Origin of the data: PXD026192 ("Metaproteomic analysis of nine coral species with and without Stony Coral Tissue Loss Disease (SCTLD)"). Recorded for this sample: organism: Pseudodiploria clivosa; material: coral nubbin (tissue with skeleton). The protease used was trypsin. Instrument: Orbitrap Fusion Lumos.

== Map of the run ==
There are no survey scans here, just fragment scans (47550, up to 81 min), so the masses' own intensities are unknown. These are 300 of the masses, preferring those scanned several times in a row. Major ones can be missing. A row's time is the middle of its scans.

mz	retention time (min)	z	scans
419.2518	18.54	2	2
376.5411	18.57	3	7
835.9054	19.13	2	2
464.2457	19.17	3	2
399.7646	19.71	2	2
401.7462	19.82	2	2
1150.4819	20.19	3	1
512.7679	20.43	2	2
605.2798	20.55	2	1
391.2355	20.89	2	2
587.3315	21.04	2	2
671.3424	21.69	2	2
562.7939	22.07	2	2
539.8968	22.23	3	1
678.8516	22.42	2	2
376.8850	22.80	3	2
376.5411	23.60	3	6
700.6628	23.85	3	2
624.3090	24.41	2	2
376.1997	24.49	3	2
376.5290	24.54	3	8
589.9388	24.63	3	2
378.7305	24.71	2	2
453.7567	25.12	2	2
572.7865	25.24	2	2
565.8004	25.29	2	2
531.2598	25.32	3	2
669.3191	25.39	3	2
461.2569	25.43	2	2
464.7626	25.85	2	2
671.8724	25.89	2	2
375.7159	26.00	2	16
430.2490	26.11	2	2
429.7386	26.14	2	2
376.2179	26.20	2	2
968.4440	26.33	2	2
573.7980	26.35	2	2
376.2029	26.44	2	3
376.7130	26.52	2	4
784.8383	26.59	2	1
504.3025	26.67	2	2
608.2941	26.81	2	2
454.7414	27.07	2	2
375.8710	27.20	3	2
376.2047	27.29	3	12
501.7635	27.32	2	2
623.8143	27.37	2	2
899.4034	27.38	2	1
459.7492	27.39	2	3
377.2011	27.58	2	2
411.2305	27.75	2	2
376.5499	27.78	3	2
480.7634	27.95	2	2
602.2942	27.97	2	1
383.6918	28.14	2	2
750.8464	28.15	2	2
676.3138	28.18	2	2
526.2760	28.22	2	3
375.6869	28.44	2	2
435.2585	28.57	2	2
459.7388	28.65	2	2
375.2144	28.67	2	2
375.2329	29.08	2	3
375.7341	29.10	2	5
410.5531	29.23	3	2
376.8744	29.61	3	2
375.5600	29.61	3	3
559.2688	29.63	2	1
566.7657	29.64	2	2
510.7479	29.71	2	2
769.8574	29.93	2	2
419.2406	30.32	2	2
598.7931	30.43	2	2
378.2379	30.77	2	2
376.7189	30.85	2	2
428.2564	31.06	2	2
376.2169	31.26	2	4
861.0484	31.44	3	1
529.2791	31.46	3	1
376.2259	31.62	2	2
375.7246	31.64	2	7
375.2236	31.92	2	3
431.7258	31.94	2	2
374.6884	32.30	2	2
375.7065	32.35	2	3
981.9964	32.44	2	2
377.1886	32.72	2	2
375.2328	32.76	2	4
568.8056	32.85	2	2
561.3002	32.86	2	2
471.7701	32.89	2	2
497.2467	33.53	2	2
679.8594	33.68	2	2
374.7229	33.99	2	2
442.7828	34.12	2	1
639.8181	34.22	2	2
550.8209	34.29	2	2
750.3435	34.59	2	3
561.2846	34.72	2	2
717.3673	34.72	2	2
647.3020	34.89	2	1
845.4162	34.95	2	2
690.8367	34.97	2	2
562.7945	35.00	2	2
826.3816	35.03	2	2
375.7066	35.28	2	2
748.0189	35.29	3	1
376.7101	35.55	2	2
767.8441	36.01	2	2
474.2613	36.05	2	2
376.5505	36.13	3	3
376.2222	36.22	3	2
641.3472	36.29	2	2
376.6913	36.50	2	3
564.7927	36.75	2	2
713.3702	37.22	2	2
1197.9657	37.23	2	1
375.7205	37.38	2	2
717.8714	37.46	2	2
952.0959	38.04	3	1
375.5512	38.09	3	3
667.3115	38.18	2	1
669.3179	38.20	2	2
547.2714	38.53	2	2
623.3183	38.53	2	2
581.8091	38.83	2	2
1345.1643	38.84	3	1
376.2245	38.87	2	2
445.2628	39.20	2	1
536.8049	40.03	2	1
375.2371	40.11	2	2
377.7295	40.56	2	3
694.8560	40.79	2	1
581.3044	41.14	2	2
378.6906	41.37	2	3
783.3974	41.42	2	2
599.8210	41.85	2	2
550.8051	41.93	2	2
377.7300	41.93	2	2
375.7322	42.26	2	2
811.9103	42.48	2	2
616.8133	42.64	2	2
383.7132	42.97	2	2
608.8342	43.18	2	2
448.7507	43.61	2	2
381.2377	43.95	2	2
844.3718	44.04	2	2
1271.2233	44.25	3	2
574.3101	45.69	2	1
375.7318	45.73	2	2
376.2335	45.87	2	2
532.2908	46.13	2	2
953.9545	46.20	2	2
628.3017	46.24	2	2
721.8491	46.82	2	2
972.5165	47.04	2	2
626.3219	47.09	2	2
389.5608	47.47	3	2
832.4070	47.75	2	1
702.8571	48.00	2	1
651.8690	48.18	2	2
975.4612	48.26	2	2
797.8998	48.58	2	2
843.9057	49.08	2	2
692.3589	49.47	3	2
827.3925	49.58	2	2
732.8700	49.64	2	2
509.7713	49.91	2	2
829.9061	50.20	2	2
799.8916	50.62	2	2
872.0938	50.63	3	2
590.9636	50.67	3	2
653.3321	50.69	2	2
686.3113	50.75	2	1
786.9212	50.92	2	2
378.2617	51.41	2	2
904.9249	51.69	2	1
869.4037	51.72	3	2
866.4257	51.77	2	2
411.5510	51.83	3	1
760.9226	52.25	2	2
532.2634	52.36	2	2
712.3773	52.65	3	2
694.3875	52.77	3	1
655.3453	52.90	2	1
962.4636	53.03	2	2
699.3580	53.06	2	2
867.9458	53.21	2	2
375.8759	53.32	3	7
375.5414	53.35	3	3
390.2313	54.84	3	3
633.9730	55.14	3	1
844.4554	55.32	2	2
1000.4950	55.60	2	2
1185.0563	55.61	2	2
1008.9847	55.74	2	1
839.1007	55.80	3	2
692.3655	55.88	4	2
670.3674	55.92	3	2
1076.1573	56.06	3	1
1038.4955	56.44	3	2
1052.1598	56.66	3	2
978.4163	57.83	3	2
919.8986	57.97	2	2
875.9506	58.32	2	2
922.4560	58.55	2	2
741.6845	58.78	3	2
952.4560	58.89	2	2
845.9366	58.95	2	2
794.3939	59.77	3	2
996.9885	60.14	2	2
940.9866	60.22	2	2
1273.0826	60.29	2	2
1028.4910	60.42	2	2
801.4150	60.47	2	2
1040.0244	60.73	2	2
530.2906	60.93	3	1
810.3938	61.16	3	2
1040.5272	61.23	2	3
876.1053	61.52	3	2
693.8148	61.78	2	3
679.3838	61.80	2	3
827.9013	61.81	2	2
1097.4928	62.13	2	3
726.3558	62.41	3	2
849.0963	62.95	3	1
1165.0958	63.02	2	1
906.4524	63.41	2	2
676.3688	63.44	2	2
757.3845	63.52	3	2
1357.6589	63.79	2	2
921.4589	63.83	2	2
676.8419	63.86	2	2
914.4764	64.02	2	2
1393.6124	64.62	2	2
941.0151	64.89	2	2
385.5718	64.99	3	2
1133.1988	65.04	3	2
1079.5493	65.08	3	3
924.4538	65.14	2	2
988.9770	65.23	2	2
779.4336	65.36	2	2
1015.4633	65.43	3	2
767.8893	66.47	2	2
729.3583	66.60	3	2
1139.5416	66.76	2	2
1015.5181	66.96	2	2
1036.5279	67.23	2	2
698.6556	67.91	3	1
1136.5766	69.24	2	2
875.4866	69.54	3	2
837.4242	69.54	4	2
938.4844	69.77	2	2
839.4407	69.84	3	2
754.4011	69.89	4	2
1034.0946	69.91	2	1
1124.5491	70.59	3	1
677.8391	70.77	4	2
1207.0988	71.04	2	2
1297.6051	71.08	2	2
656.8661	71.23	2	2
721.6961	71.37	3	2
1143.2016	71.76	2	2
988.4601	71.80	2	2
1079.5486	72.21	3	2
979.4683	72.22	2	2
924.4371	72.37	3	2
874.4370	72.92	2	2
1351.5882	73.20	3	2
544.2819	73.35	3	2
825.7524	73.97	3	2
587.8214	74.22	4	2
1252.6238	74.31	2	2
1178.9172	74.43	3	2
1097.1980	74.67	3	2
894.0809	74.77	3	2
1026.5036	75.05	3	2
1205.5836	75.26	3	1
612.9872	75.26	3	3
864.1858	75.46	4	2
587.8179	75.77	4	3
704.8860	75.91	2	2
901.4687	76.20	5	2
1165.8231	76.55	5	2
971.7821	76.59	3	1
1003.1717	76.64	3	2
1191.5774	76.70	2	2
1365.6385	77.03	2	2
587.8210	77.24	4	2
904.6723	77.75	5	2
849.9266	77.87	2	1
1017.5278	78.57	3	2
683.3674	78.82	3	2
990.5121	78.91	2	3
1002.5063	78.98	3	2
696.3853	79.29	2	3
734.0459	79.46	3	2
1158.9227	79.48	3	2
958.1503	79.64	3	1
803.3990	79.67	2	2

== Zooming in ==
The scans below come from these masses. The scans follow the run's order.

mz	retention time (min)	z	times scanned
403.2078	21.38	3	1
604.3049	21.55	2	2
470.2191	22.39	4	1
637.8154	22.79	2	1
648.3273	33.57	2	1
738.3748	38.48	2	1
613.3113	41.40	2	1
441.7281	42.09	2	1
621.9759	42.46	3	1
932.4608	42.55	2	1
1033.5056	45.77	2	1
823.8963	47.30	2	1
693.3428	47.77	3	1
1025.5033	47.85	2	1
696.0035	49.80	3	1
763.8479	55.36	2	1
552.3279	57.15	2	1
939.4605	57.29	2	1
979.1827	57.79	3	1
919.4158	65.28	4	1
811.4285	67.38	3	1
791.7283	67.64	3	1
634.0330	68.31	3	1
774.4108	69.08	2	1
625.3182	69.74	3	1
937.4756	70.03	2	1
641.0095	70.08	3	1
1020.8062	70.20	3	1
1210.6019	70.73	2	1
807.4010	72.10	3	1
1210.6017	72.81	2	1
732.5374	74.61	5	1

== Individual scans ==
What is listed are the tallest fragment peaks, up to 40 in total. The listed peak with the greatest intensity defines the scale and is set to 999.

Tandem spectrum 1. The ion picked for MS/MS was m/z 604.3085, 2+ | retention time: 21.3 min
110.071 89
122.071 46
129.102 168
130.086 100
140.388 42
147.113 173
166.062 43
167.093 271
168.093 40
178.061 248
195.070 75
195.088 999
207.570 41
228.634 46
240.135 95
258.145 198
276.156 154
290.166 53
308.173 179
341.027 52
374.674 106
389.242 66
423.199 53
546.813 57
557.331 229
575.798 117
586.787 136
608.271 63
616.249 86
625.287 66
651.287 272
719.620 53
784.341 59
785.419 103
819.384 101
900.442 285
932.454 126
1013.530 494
Call: GHLDNNPALEK
Confidence: 0.99
Fragment matches:
195.088	b2
1013.530	y9
900.442	y8
651.287	b6
167.093	a2
557.331	y5
258.145	y2-H2O
308.173	b3
147.113	y1
129.102	y1-H2O
276.156	y2
932.454	b9
575.798	y10(2+)
374.674	b7(2+)
785.419	y7
819.384	b8
130.086	y1-NH3
110.071	imm(H)
389.242	y3
290.166	b3-H2O
423.199	b4

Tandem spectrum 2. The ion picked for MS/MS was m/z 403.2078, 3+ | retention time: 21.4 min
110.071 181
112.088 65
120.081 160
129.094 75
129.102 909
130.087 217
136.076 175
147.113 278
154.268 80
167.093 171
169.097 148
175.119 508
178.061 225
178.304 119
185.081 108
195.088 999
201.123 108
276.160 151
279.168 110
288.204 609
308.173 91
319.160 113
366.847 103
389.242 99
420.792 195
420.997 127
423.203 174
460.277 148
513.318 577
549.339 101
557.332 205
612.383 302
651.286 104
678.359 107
The same neutral mass as scan 1, at another charge and at about the same time. The peaks in common include scan 1's b2, b3, b4, b6, y1, y2, y3 and y5.
Call: GHLDNNPALEK
Confidence: 0.99
Fragment matches:
195.088	b2
129.102	y1-H2O
147.113	y1
130.087	y1-NH3
557.332	y5
110.071	imm(H)
423.203	b4
167.093	a2
276.160	y2
460.277	y4
279.168	y5(2+)
651.286	b6
389.242	y3
308.173	b3

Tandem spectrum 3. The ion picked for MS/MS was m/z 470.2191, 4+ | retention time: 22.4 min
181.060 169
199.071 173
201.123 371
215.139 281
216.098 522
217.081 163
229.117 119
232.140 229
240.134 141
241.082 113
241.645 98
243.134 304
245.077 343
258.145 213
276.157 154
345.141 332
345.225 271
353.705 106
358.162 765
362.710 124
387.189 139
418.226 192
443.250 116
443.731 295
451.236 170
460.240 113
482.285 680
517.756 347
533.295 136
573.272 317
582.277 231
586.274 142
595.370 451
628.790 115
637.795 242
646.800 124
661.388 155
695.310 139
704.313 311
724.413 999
Call: IEDVDEEEEEKKEEK
Confidence: 0.90
Fragment matches:
358.162	b3
243.134	b2
215.139	a2
258.145	y2-H2O
451.236	y7-H2O(2+)
661.388	y5
276.157	y2
387.189	y3-H2O
533.295	y4
460.240	y7(2+)

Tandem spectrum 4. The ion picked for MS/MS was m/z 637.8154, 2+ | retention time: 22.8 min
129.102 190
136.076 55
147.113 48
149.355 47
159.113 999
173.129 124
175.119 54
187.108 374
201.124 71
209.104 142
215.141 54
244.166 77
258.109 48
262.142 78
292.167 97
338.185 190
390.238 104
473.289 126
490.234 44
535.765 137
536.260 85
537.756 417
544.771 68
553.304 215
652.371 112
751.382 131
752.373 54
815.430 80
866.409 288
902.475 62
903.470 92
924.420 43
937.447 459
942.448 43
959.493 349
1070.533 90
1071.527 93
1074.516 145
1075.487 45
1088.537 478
Call: TVHADYN(deam)AVQR
Confidence: 0.98
Fragment matches:
937.447	y8
537.756	y9(2+)
866.409	y7
338.185	b3
1074.516	y9
751.382	y6
473.289	y4
173.129	a2
201.124	b2
136.076	imm(Y)
175.119	y1

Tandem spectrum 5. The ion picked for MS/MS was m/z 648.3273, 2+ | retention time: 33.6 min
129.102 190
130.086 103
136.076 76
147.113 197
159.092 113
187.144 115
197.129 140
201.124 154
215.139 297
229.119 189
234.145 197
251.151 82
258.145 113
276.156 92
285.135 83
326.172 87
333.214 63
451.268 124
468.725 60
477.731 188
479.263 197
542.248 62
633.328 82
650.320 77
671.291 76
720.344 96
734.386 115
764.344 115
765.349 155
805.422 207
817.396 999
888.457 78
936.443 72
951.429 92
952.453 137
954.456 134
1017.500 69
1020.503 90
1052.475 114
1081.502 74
Call: DLLHPSVEEEK
Confidence: 0.99
Fragment matches:
817.396	y7
147.113	y1
479.263	b4
129.102	y1-H2O
229.119	b2
477.731	y8(2+)
201.124	a2
954.456	y8
451.268	a4
258.145	y2-H2O
130.086	y1-NH3
720.344	y6
276.156	y2
1020.503	b9
251.151	int(LH)
671.291	int(PSVEEE)
936.443	y8-H2O
542.248	int(PSVEE)
468.725	y8-H2O(2+)

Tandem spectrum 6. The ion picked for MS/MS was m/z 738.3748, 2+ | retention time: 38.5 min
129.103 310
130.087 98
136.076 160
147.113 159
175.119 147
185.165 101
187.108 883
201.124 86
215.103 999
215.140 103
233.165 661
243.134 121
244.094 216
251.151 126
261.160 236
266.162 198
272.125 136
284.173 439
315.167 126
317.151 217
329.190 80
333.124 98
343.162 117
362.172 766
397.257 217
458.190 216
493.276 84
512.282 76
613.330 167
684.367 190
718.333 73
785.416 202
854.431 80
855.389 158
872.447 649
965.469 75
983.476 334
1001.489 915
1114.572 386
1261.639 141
Call: N(deam)VFIESTATDLHK
Confidence: 0.95
Fragment matches:
215.103	b2
1001.489	y9
187.108	a2
362.172	b3
233.165	int(FI-CO)
872.447	y8
284.173	y2
1114.572	y10
983.476	y9-H2O
129.103	y1-H2O
261.160	int(FI)
397.257	y3
785.416	y7
266.162	y2-H2O
684.367	y6
613.330	y5
147.113	y1
1261.639	y11
251.151	int(LH)
243.134	int(IE)
215.140	int(IE-CO)
130.087	y1-NH3
854.431	y8-H2O
512.282	y4

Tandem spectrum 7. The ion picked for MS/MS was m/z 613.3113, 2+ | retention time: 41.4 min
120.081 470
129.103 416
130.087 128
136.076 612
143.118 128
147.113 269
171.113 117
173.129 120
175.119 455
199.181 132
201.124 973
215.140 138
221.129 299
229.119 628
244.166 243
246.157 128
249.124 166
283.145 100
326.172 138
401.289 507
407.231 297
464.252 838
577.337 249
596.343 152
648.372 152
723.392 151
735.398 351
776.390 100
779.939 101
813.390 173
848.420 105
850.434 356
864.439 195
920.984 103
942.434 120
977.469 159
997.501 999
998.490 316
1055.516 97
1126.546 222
Call: VQ(deam)FN(deam)SALGPYK
Confidence: 0.99
Fragment matches:
997.501	y9
201.124	a2
464.252	y4
229.119	b2
136.076	imm(Y)
120.081	imm(F)
129.103	y1-H2O
850.434	y8
407.231	y3
147.113	y1
577.337	y5
1126.546	y10
648.372	y6
130.087	y1-NH3
143.118	int(LG-CO)
171.113	int(LG)

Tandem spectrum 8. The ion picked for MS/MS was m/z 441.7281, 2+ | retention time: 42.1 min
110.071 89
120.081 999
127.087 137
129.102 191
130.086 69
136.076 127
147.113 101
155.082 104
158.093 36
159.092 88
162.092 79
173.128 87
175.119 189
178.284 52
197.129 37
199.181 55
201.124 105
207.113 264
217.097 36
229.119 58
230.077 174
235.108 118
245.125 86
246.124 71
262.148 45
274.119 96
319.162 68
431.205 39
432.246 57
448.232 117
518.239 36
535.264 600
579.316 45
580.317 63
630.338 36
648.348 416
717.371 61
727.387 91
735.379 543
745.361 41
Call: FSISWSR
Confidence: 0.95
Fragment matches:
120.081	imm(F)
535.264	y4
735.379	y6
648.348	y5
207.113	a2
175.119	y1
235.108	b2
448.232	y3
201.124	int(SI)
274.119	int(SW)
159.092	imm(W)
173.128	int(SI-CO)
245.125	y2-NH3
246.124	int(SW-CO)
717.371	y6-H2O
262.148	y2
431.205	y3-NH3
158.093	y1-NH3
217.097	b2-H2O
630.338	y5-H2O
518.239	y4-NH3

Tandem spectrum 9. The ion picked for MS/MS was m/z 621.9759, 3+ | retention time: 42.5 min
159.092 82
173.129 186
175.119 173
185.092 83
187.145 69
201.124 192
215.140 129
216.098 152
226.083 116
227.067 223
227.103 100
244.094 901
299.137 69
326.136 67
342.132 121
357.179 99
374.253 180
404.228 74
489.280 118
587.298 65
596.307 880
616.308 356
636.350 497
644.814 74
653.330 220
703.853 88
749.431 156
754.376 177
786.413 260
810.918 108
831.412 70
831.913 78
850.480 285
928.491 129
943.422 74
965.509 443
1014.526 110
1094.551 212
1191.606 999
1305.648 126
Call: N(deam)QLTTNPEN(deam)TIFDAKR
Confidence: 0.85
Also possible: NQ(deam)LTTNPEN(deam)TIFDAKR - 0.10
Fragment matches (best match):
1191.606	y10
244.094	b2
596.307	y10(2+)
636.350	y5
965.509	y8
850.480	y7
227.067	b2-NH3
653.330	y11(2+)
1094.551	y9
374.253	y3
754.376	y13(2+)
175.119	y1
749.431	y6
216.098	a2
215.140	int(LT)
1305.648	y11
342.132	int(PEN(deam))
489.280	y4
226.083	b2-H2O
810.918	y14(2+)
227.103	int(PE)
357.179	b3
703.853	y12(2+)
644.814	y11-NH3(2+)
187.145	int(LT-CO)
587.298	y10-H2O(2+)

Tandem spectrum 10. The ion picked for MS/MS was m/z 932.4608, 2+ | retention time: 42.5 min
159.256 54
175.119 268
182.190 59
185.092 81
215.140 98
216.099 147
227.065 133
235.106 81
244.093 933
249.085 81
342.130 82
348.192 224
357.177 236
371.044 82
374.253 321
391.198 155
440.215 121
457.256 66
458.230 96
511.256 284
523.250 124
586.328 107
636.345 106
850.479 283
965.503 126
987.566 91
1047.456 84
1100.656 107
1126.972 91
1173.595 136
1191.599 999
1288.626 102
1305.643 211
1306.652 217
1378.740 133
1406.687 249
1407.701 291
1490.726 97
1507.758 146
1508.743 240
The same neutral mass as scan 9, at another charge and at about the same time. Shared peaks include scan 9's b3, y1, y3, y5, y7, y8, y10 and y11.
Call: N(deam)QLTTNPEN(deam)TIFDAKR
Confidence: 0.90
Also possible: NQ(deam)LTTNPEN(deam)TIFDAKR - 0.10
Fragment matches (best match):
1191.599	y10
244.093	b2
374.253	y3
1407.701	y12 13C
850.479	y7
175.119	y1
1406.687	y12
357.177	b3
1306.652	y11 13C
1305.643	y11
216.099	a2
1507.758	y13
1173.595	y10-H2O
227.065	b2-NH3
965.503	y8
440.215	b4-H2O
636.345	y5
1288.626	y11-NH3
215.140	int(LT)
1490.726	y13-NH3
458.230	b4
342.130	int(PEN(deam))

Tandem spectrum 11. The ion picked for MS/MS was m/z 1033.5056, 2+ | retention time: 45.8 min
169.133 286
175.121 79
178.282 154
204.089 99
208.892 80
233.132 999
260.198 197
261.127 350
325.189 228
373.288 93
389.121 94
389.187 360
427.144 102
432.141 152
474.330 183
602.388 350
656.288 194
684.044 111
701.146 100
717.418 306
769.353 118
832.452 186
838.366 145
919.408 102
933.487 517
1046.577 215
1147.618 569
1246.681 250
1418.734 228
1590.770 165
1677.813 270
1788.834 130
Call: M(ox)IQSGN(deam)GDVTITN(deam)DGATILK
Confidence: 0.95
Fragment matches:
233.132	a2
1147.618	y11
933.487	y9
389.187	b3
602.388	y6
261.127	b2
717.418	y7
1677.813	y17
1246.681	y12
1418.734	y14
325.189	b3-CH4SO
1046.577	y10
260.198	y2
832.452	y8
474.330	y4
1590.770	y16
1788.834	y18-NH3
373.288	y3

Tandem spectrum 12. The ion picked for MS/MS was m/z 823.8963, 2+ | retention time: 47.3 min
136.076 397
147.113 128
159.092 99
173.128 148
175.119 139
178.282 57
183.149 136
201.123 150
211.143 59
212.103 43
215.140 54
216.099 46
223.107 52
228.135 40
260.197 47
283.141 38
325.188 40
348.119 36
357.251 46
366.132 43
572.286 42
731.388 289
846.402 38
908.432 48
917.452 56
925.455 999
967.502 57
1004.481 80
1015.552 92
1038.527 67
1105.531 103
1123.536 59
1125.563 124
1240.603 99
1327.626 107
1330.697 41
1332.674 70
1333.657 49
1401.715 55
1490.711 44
Call: GVYSDSIPNAASFYR
Confidence: 0.99
Fragment matches:
925.455	y8
136.076	imm(Y)
201.123	int(SI)
173.128	int(SI-CO)
175.119	y1
183.149	int(IP-CO)
1125.563	y10
1327.626	y12
1240.603	y11
1004.481	b10
1038.527	y9
211.143	int(IP)
908.432	y8-NH3
1490.711	y13
366.132	int(YSD)
212.103	int(PN)
572.286	y4
325.188	int(IPN)
283.141	int(PNA)
348.119	int(YSD-H2O)

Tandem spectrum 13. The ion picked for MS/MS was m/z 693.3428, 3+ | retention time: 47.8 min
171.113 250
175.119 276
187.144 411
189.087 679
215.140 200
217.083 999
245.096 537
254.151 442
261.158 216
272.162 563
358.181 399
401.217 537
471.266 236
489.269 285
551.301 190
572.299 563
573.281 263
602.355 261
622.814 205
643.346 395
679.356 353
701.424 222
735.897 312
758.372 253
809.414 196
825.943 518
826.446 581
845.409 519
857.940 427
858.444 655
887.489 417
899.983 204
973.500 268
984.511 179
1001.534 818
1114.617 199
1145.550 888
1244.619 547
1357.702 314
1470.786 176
Call: SEFPM(ox)ILVGN(deam)KSDLEPER
Confidence: 0.98
Fragment matches:
217.083	b2
1145.550	y10
189.087	a2
858.444	y15(2+) 13C
826.446	y15-CH4SO(2+) 13C
572.299	y15(3+)
1244.619	y11
245.096	int(PM(ox))
401.217	y3
845.409	y7
825.943	y15-CH4SO(2+)
857.940	y15(2+)
358.181	int(PM(ox)I)
643.346	y5
679.356	y12(2+)
1357.702	y12
735.897	y13(2+)
175.119	y1
973.500	y8
573.281	y10(2+)
758.372	y6
471.266	int(PM(ox)IL)
622.814	y11(2+)
809.414	y14(2+)
1470.786	y13

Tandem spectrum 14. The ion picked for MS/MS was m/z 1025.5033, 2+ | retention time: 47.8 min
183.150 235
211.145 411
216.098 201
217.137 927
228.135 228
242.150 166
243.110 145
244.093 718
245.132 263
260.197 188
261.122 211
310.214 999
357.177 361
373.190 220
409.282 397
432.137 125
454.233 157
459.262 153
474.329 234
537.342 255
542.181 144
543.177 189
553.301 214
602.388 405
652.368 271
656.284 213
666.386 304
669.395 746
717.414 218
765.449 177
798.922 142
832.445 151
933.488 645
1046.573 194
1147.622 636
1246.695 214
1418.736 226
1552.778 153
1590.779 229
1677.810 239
Against scan 11, the neutral mass is about 16.00 Da lighter. The peaks in common include scan 11's y8, y9, y10, y11, y12, y14, y16 and y17. Moved by the same mass: that scan's b3 to 373.190.
Call: MIQSGN(deam)GDVTITN(deam)DGATILK
Confidence: 0.98
Fragment matches:
217.137	a2
244.093	int(DGA)
933.488	y9
1147.622	y11
602.388	y6
245.132	b2
1677.810	y17
474.329	y4
1590.779	y16
1418.736	y14
373.190	b3
717.414	y7
1246.695	y12
216.098	int(QS)
1046.573	y10
260.197	y2
242.150	int(IQ)
832.445	y8

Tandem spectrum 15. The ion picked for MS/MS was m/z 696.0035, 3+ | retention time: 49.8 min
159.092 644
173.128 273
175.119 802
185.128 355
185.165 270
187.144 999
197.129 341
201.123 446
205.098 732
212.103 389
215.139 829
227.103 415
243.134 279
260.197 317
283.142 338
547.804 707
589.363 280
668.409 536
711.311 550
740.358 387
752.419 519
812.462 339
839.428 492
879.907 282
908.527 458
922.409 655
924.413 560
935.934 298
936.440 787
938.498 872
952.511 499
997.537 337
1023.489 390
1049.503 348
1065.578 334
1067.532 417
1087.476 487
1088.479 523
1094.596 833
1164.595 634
Call: LSHDNSGPNPEWYLESLK
Confidence: 0.90
Fragment matches:
938.498	y7
922.409	b9
159.092	imm(W)
1164.595	y9
711.311	b7
752.419	y6
201.123	b2
1067.532	y8
260.197	y2
589.363	y5
173.128	a2

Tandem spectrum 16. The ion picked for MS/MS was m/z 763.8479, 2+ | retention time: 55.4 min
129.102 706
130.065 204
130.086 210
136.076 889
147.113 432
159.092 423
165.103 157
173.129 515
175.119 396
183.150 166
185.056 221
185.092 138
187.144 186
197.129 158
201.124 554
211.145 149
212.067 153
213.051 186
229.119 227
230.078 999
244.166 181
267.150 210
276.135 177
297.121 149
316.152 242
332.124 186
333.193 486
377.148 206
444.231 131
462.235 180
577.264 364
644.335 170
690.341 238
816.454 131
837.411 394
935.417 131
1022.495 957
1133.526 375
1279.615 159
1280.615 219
Call: DNFQGQFLDEWK
Confidence: 0.99
Fragment matches:
230.078	b2
1022.495	y8
129.102	y1-H2O
201.124	int(LD-CO)
333.193	y2
147.113	y1
159.092	imm(W)
837.411	y6
1133.526	y9-NH3
577.264	y4
690.341	y5
229.119	int(LD)
1280.615	y10-H2O 13C
130.086	y1-NH3
377.148	b3
213.051	b2-NH3
462.235	y3
276.135	int(FQ)
1279.615	y10-H2O
212.067	b2-H2O

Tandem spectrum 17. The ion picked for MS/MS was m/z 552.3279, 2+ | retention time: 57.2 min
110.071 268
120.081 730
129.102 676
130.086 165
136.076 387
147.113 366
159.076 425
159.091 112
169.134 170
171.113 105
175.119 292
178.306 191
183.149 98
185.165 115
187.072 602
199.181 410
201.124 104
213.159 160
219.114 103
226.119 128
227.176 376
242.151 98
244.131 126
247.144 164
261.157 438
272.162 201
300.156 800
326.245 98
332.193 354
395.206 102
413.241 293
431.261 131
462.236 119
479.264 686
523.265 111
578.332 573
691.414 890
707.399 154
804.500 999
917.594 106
Call: unassigned

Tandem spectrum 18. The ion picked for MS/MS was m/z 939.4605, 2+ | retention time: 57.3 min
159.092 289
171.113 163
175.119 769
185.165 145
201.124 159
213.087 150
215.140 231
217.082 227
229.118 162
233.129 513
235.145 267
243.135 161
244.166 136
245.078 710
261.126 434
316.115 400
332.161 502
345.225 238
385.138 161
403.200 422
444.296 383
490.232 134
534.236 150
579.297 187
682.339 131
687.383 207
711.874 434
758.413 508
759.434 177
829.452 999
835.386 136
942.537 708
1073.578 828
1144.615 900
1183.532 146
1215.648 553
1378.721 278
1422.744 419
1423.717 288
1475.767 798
Call: DEASPYAAMLAAQDVAVR
Confidence: 0.99
Fragment matches:
829.452	y8
1144.615	y11
1073.578	y10
1475.767	y14
175.119	y1
245.078	b2
942.537	y9
1215.648	y12
233.129	int(PY-CO)
758.413	y7
332.161	int(PYA)
261.126	int(PY)
403.200	int(PYAA)
316.115	b3
444.296	y4
1378.721	y13
345.225	y3
217.082	a2
687.383	y6
171.113	int(VA)
385.138	b4-H2O
534.236	int(PYAAM)

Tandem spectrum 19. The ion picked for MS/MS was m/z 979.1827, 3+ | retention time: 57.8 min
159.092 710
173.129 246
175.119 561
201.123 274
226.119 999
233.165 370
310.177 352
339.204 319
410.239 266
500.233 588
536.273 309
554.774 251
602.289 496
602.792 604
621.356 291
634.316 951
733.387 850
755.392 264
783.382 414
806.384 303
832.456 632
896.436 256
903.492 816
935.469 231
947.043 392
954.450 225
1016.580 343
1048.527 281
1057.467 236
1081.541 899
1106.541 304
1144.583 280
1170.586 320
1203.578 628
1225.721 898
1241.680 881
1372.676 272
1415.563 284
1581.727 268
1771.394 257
Call: IQDAFAHIGQPSSIDLPQIAVVGSQSAGK picked at isotope +1
Confidence: 0.90
Fragment matches:
634.316	y7
1081.541	b10
1241.680	y13
733.387	y8
903.492	y10
832.456	y9
783.382	b7
1016.580	y11
339.204	int(LPQ)
621.356	y13(2+)
410.239	int(PQIA)
935.469	b9-H2O

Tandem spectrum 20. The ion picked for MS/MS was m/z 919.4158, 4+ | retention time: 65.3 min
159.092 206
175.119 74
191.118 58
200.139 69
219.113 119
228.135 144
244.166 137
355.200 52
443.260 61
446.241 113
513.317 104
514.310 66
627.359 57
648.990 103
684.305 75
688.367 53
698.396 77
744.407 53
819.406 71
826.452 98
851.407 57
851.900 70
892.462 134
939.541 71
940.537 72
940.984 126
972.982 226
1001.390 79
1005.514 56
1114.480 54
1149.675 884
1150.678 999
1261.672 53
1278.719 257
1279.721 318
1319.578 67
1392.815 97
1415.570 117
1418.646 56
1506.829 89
Call: no reliable match

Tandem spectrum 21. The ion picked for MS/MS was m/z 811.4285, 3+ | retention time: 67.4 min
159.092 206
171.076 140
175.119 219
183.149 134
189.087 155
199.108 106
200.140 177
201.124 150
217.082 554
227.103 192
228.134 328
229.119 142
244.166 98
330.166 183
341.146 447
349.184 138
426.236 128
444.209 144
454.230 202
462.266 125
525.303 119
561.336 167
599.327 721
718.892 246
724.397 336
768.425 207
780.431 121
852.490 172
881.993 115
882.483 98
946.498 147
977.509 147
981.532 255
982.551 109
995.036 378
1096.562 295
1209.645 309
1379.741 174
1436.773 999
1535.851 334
Call: no confident match

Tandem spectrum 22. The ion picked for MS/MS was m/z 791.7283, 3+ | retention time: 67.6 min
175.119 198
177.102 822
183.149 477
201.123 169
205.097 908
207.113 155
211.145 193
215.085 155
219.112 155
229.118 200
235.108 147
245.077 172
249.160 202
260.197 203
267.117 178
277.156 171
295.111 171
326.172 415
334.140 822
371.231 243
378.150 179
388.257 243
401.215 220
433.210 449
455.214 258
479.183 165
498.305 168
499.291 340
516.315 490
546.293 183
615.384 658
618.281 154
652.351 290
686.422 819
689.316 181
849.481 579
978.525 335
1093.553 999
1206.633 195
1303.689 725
Call: GFEVLYMTEPIDEYAVQQLK
Confidence: 0.99
Fragment matches:
1093.553	y9
205.097	b2
334.140	b3
177.102	a2
686.422	y6
1303.689	y11
615.384	y5
849.481	y7
516.315	y4
183.149	int(PI-CO)
433.210	b4
326.172	int(PID)
499.291	y4-NH3
978.525	y8
652.351	y11(2+)
455.214	int(EPID)
388.257	y3
371.231	y3-NH3
260.197	y2
249.160	int(LY-CO)
229.118	int(EV)
1206.633	y10
211.145	int(PI)
546.293	b5
689.316	int(PIDEYA)
267.117	int(YM-CO)
245.077	int(DE)
277.156	int(LY)
295.111	int(YM)
201.123	int(EV-CO)
498.305	y4-H2O
207.113	int(YA-CO)
618.281	int(PIDEY)
235.108	int(YA)

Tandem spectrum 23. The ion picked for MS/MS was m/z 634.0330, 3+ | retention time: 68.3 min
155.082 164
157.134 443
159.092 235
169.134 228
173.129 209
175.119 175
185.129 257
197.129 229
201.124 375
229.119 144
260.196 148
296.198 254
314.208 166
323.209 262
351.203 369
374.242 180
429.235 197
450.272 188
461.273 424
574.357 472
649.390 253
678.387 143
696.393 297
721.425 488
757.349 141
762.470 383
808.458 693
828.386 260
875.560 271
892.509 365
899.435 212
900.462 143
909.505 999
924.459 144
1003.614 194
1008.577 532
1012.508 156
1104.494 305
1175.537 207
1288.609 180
Call: ISLVEPGPVVTSFISNLK
Confidence: 0.99
Fragment matches:
909.505	y8
808.458	y7
1008.577	y9
721.425	y6
574.357	y5
461.273	y4
201.124	b2
351.203	int(PGPV)
892.509	b9
696.393	b7
296.198	b3-H2O
197.129	int(PV)
169.134	int(PV-CO)
173.129	a2
429.235	int(SLVE)
450.272	int(PGPVV)
374.242	y3
314.208	b3
155.082	int(PG)
260.196	y2
229.119	int(VE)
678.387	b7-H2O

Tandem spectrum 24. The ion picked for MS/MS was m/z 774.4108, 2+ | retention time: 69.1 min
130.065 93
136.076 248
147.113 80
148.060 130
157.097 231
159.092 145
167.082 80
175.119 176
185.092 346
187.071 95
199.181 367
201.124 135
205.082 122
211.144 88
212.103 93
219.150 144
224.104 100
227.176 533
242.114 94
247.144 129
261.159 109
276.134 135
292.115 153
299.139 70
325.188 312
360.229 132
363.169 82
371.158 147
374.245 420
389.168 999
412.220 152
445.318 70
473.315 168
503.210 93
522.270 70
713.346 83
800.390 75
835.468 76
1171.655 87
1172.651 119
Call: IIFVFQSPLNPSGE
Confidence: 0.99
Fragment matches:
389.168	y4
227.176	b2
374.245	b3
199.181	a2
185.092	int(SP)
325.188	int(PLN)
157.097	int(SP-CO)
473.315	b4
292.115	y3
412.220	int(SPLN)
371.158	y4-H2O
219.150	int(FV-CO)
276.134	int(FQ)
360.229	int(IFV)
148.060	y1
247.144	int(FV)
205.082	y2
261.159	int(IF)
224.104	int(PSG-H2O)
187.071	y2-H2O
242.114	int(PSG)
212.103	int(NP)
503.210	y5
211.144	int(PL)
713.346	y7
363.169	int(FQS)
167.082	int(SP-H2O)
835.468	b7
800.390	y8
522.270	int(FVFQ)
445.318	a4

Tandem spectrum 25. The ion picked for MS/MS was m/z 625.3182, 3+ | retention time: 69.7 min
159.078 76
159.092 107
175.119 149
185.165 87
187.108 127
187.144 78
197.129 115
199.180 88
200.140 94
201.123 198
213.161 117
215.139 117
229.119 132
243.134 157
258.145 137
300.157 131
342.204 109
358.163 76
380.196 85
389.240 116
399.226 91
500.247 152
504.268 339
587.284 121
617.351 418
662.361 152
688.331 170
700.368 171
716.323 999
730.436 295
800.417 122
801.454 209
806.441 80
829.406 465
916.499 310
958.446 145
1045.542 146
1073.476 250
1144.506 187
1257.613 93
Call: N(deam)RLN(deam)SELEDALIDLEK
Confidence: 0.98
Fragment matches:
716.323	b6
829.406	b7
617.351	y5
504.268	y4
916.499	y8
730.436	y6
1073.476	b9
201.123	int(LN(deam)-CO)
1144.506	b10
688.331	a6
243.134	int(EL)
500.247	b4
1045.542	y9
958.446	b8
258.145	y2-H2O
229.119	int(LN(deam))
300.157	int(DAL)
587.284	b5
215.139	int(EL-CO)
389.240	y3
342.204	int(LID)
358.163	int(LED)

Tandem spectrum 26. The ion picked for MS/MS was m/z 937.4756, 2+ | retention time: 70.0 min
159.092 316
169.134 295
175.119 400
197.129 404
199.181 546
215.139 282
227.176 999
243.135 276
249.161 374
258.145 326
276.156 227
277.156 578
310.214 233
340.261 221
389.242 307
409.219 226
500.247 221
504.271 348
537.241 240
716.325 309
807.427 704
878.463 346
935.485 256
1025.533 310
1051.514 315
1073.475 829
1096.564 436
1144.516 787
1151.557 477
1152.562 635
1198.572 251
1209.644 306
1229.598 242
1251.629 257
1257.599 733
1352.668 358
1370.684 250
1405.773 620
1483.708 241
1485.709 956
Same neutral mass as scan 25, at another charge and at about the same time. Shared peaks include scan 25's b4, b6, b9, b10, y3 and y4.
Call: N(deam)RLN(deam)SELEDALIDLEK
Confidence: 0.98
Fragment matches:
1485.709	b13
1073.475	b9
1144.516	b10
1257.599	b11
1352.668	b12-H2O
504.271	y4
258.145	y2-H2O
716.325	b6
389.242	y3
1370.684	b12
1229.598	a11
537.241	b9(2+)
276.156	y2
500.247	b4

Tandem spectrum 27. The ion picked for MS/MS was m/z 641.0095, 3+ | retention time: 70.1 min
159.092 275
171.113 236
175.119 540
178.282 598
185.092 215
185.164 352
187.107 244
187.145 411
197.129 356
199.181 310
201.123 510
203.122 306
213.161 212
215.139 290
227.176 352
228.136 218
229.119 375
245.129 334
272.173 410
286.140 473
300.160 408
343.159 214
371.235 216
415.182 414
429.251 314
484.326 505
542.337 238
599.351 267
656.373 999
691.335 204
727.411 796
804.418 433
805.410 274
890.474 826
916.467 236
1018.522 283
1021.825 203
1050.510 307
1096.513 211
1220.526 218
Call: VADLYELVQYAGN(deam)IVPR
Confidence: 0.99
Fragment matches:
656.373	y6
890.474	y8
727.411	y7
175.119	y1
201.123	int(DL-CO)
484.326	y4
286.140	b3
804.418	b7
272.173	y2
229.119	int(DL)
197.129	int(VP)
185.164	int(LV-CO)
599.351	y5
171.113	b2
228.136	int(VQ)
213.161	int(LV)
691.335	b6

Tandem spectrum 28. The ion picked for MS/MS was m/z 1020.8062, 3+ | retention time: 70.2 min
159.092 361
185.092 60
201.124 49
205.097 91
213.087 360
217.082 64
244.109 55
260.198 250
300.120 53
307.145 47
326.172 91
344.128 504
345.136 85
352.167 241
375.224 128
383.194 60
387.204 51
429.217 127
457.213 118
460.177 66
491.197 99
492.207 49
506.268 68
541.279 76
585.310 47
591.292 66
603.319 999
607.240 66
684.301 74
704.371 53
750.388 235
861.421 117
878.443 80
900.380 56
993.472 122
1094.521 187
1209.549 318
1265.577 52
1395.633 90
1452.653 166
Call: FGFLGSIDSNTGSPDLGWDTDQFPMDIK
Confidence: 0.90
Fragment matches:
603.319	y5
344.128	int(PMD)
159.092	imm(W)
213.087	int(PD)
1209.549	y10
260.198	y2
352.167	b3
750.388	y6
1094.521	y9
1452.653	y12
375.224	y3
993.472	y8
457.213	int(PMDI)
861.421	y7-NH3
491.197	int(FPMD)
205.097	b2
326.172	int(PDL)
1395.633	y11
878.443	y7
684.301	int(PDLGWD)
506.268	y4
591.292	b6-H2O
217.082	int(DT)
383.194	int(PDLG)
185.092	int(SP)
244.109	int(GW)
704.371	b7-H2O
300.120	int(SPD)
1265.577	b13-H2O
492.207	int(TDQF)
201.124	int(SI)
585.310	y5-H2O

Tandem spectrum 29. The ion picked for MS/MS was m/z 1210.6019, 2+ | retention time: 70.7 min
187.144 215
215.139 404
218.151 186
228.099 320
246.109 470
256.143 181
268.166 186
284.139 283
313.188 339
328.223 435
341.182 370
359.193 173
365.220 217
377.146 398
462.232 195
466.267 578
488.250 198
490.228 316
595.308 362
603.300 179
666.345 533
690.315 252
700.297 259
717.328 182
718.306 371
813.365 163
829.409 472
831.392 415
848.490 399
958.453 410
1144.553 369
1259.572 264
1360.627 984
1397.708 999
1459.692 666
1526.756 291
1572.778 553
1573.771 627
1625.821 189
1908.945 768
Call: none found

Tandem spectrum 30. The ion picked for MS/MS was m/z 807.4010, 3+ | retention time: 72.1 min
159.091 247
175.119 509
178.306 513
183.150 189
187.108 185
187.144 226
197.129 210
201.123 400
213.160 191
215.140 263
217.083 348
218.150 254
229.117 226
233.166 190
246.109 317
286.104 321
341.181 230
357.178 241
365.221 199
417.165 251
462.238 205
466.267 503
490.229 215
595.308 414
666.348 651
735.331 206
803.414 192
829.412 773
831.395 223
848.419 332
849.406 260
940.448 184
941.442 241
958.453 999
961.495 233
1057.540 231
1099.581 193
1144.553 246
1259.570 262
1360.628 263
Call: not identified

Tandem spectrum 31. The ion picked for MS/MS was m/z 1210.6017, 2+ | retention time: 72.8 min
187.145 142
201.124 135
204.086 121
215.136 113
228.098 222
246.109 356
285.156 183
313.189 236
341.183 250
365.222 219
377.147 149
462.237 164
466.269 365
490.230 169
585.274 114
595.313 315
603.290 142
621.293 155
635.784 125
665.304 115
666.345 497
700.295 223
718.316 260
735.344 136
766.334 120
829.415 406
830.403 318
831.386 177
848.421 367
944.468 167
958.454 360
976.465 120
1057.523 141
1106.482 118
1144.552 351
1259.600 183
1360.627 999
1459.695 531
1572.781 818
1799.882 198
Call: not identified

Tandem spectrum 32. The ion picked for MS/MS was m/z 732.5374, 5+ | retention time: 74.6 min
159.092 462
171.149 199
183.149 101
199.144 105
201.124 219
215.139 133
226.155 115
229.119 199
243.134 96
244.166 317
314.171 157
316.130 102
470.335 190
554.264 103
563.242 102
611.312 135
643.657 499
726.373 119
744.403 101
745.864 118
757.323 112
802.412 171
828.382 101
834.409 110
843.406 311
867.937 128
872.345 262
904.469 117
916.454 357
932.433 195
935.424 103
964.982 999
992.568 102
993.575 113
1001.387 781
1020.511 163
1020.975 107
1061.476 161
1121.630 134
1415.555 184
Call: no confident match

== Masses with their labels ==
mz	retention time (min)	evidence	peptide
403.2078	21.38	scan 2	GHLDNNPALEK
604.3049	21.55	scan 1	GHLDNNPALEK
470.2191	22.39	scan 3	IEDVDEEEEEKKEEK
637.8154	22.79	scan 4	TVHADYN(deam)AVQR
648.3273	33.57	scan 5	DLLHPSVEEEK
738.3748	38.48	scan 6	N(deam)VFIESTATDLHK
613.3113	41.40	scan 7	VQ(deam)FN(deam)SALGPYK
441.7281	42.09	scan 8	FSISWSR
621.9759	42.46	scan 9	N(deam)QLTTNPEN(deam)TIFDAKR (site uncertain)
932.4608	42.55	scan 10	N(deam)QLTTNPEN(deam)TIFDAKR (site uncertain)
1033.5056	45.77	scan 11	M(ox)IQSGN(deam)GDVTITN(deam)DGATILK
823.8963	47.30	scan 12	GVYSDSIPNAASFYR
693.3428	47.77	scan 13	SEFPM(ox)ILVGN(deam)KSDLEPER
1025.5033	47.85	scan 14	MIQSGN(deam)GDVTITN(deam)DGATILK
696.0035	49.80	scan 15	LSHDNSGPNPEWYLESLK
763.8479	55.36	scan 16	DNFQGQFLDEWK
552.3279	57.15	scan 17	unassigned
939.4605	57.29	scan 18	DEASPYAAMLAAQDVAVR
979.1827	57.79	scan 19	IQDAFAHIGQPSSIDLPQIAVVGSQSAGK picked at isotope +1
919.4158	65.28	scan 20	unassigned
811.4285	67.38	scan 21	unassigned
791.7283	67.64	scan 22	GFEVLYMTEPIDEYAVQQLK
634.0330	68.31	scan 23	ISLVEPGPVVTSFISNLK
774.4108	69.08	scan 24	IIFVFQSPLNPSGE
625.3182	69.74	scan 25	N(deam)RLN(deam)SELEDALIDLEK
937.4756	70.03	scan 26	N(deam)RLN(deam)SELEDALIDLEK
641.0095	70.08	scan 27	VADLYELVQYAGN(deam)IVPR
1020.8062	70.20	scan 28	FGFLGSIDSNTGSPDLGWDTDQFPMDIK
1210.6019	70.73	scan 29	unassigned
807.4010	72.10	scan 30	unassigned
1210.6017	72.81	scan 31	unassigned
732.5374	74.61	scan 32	unassigned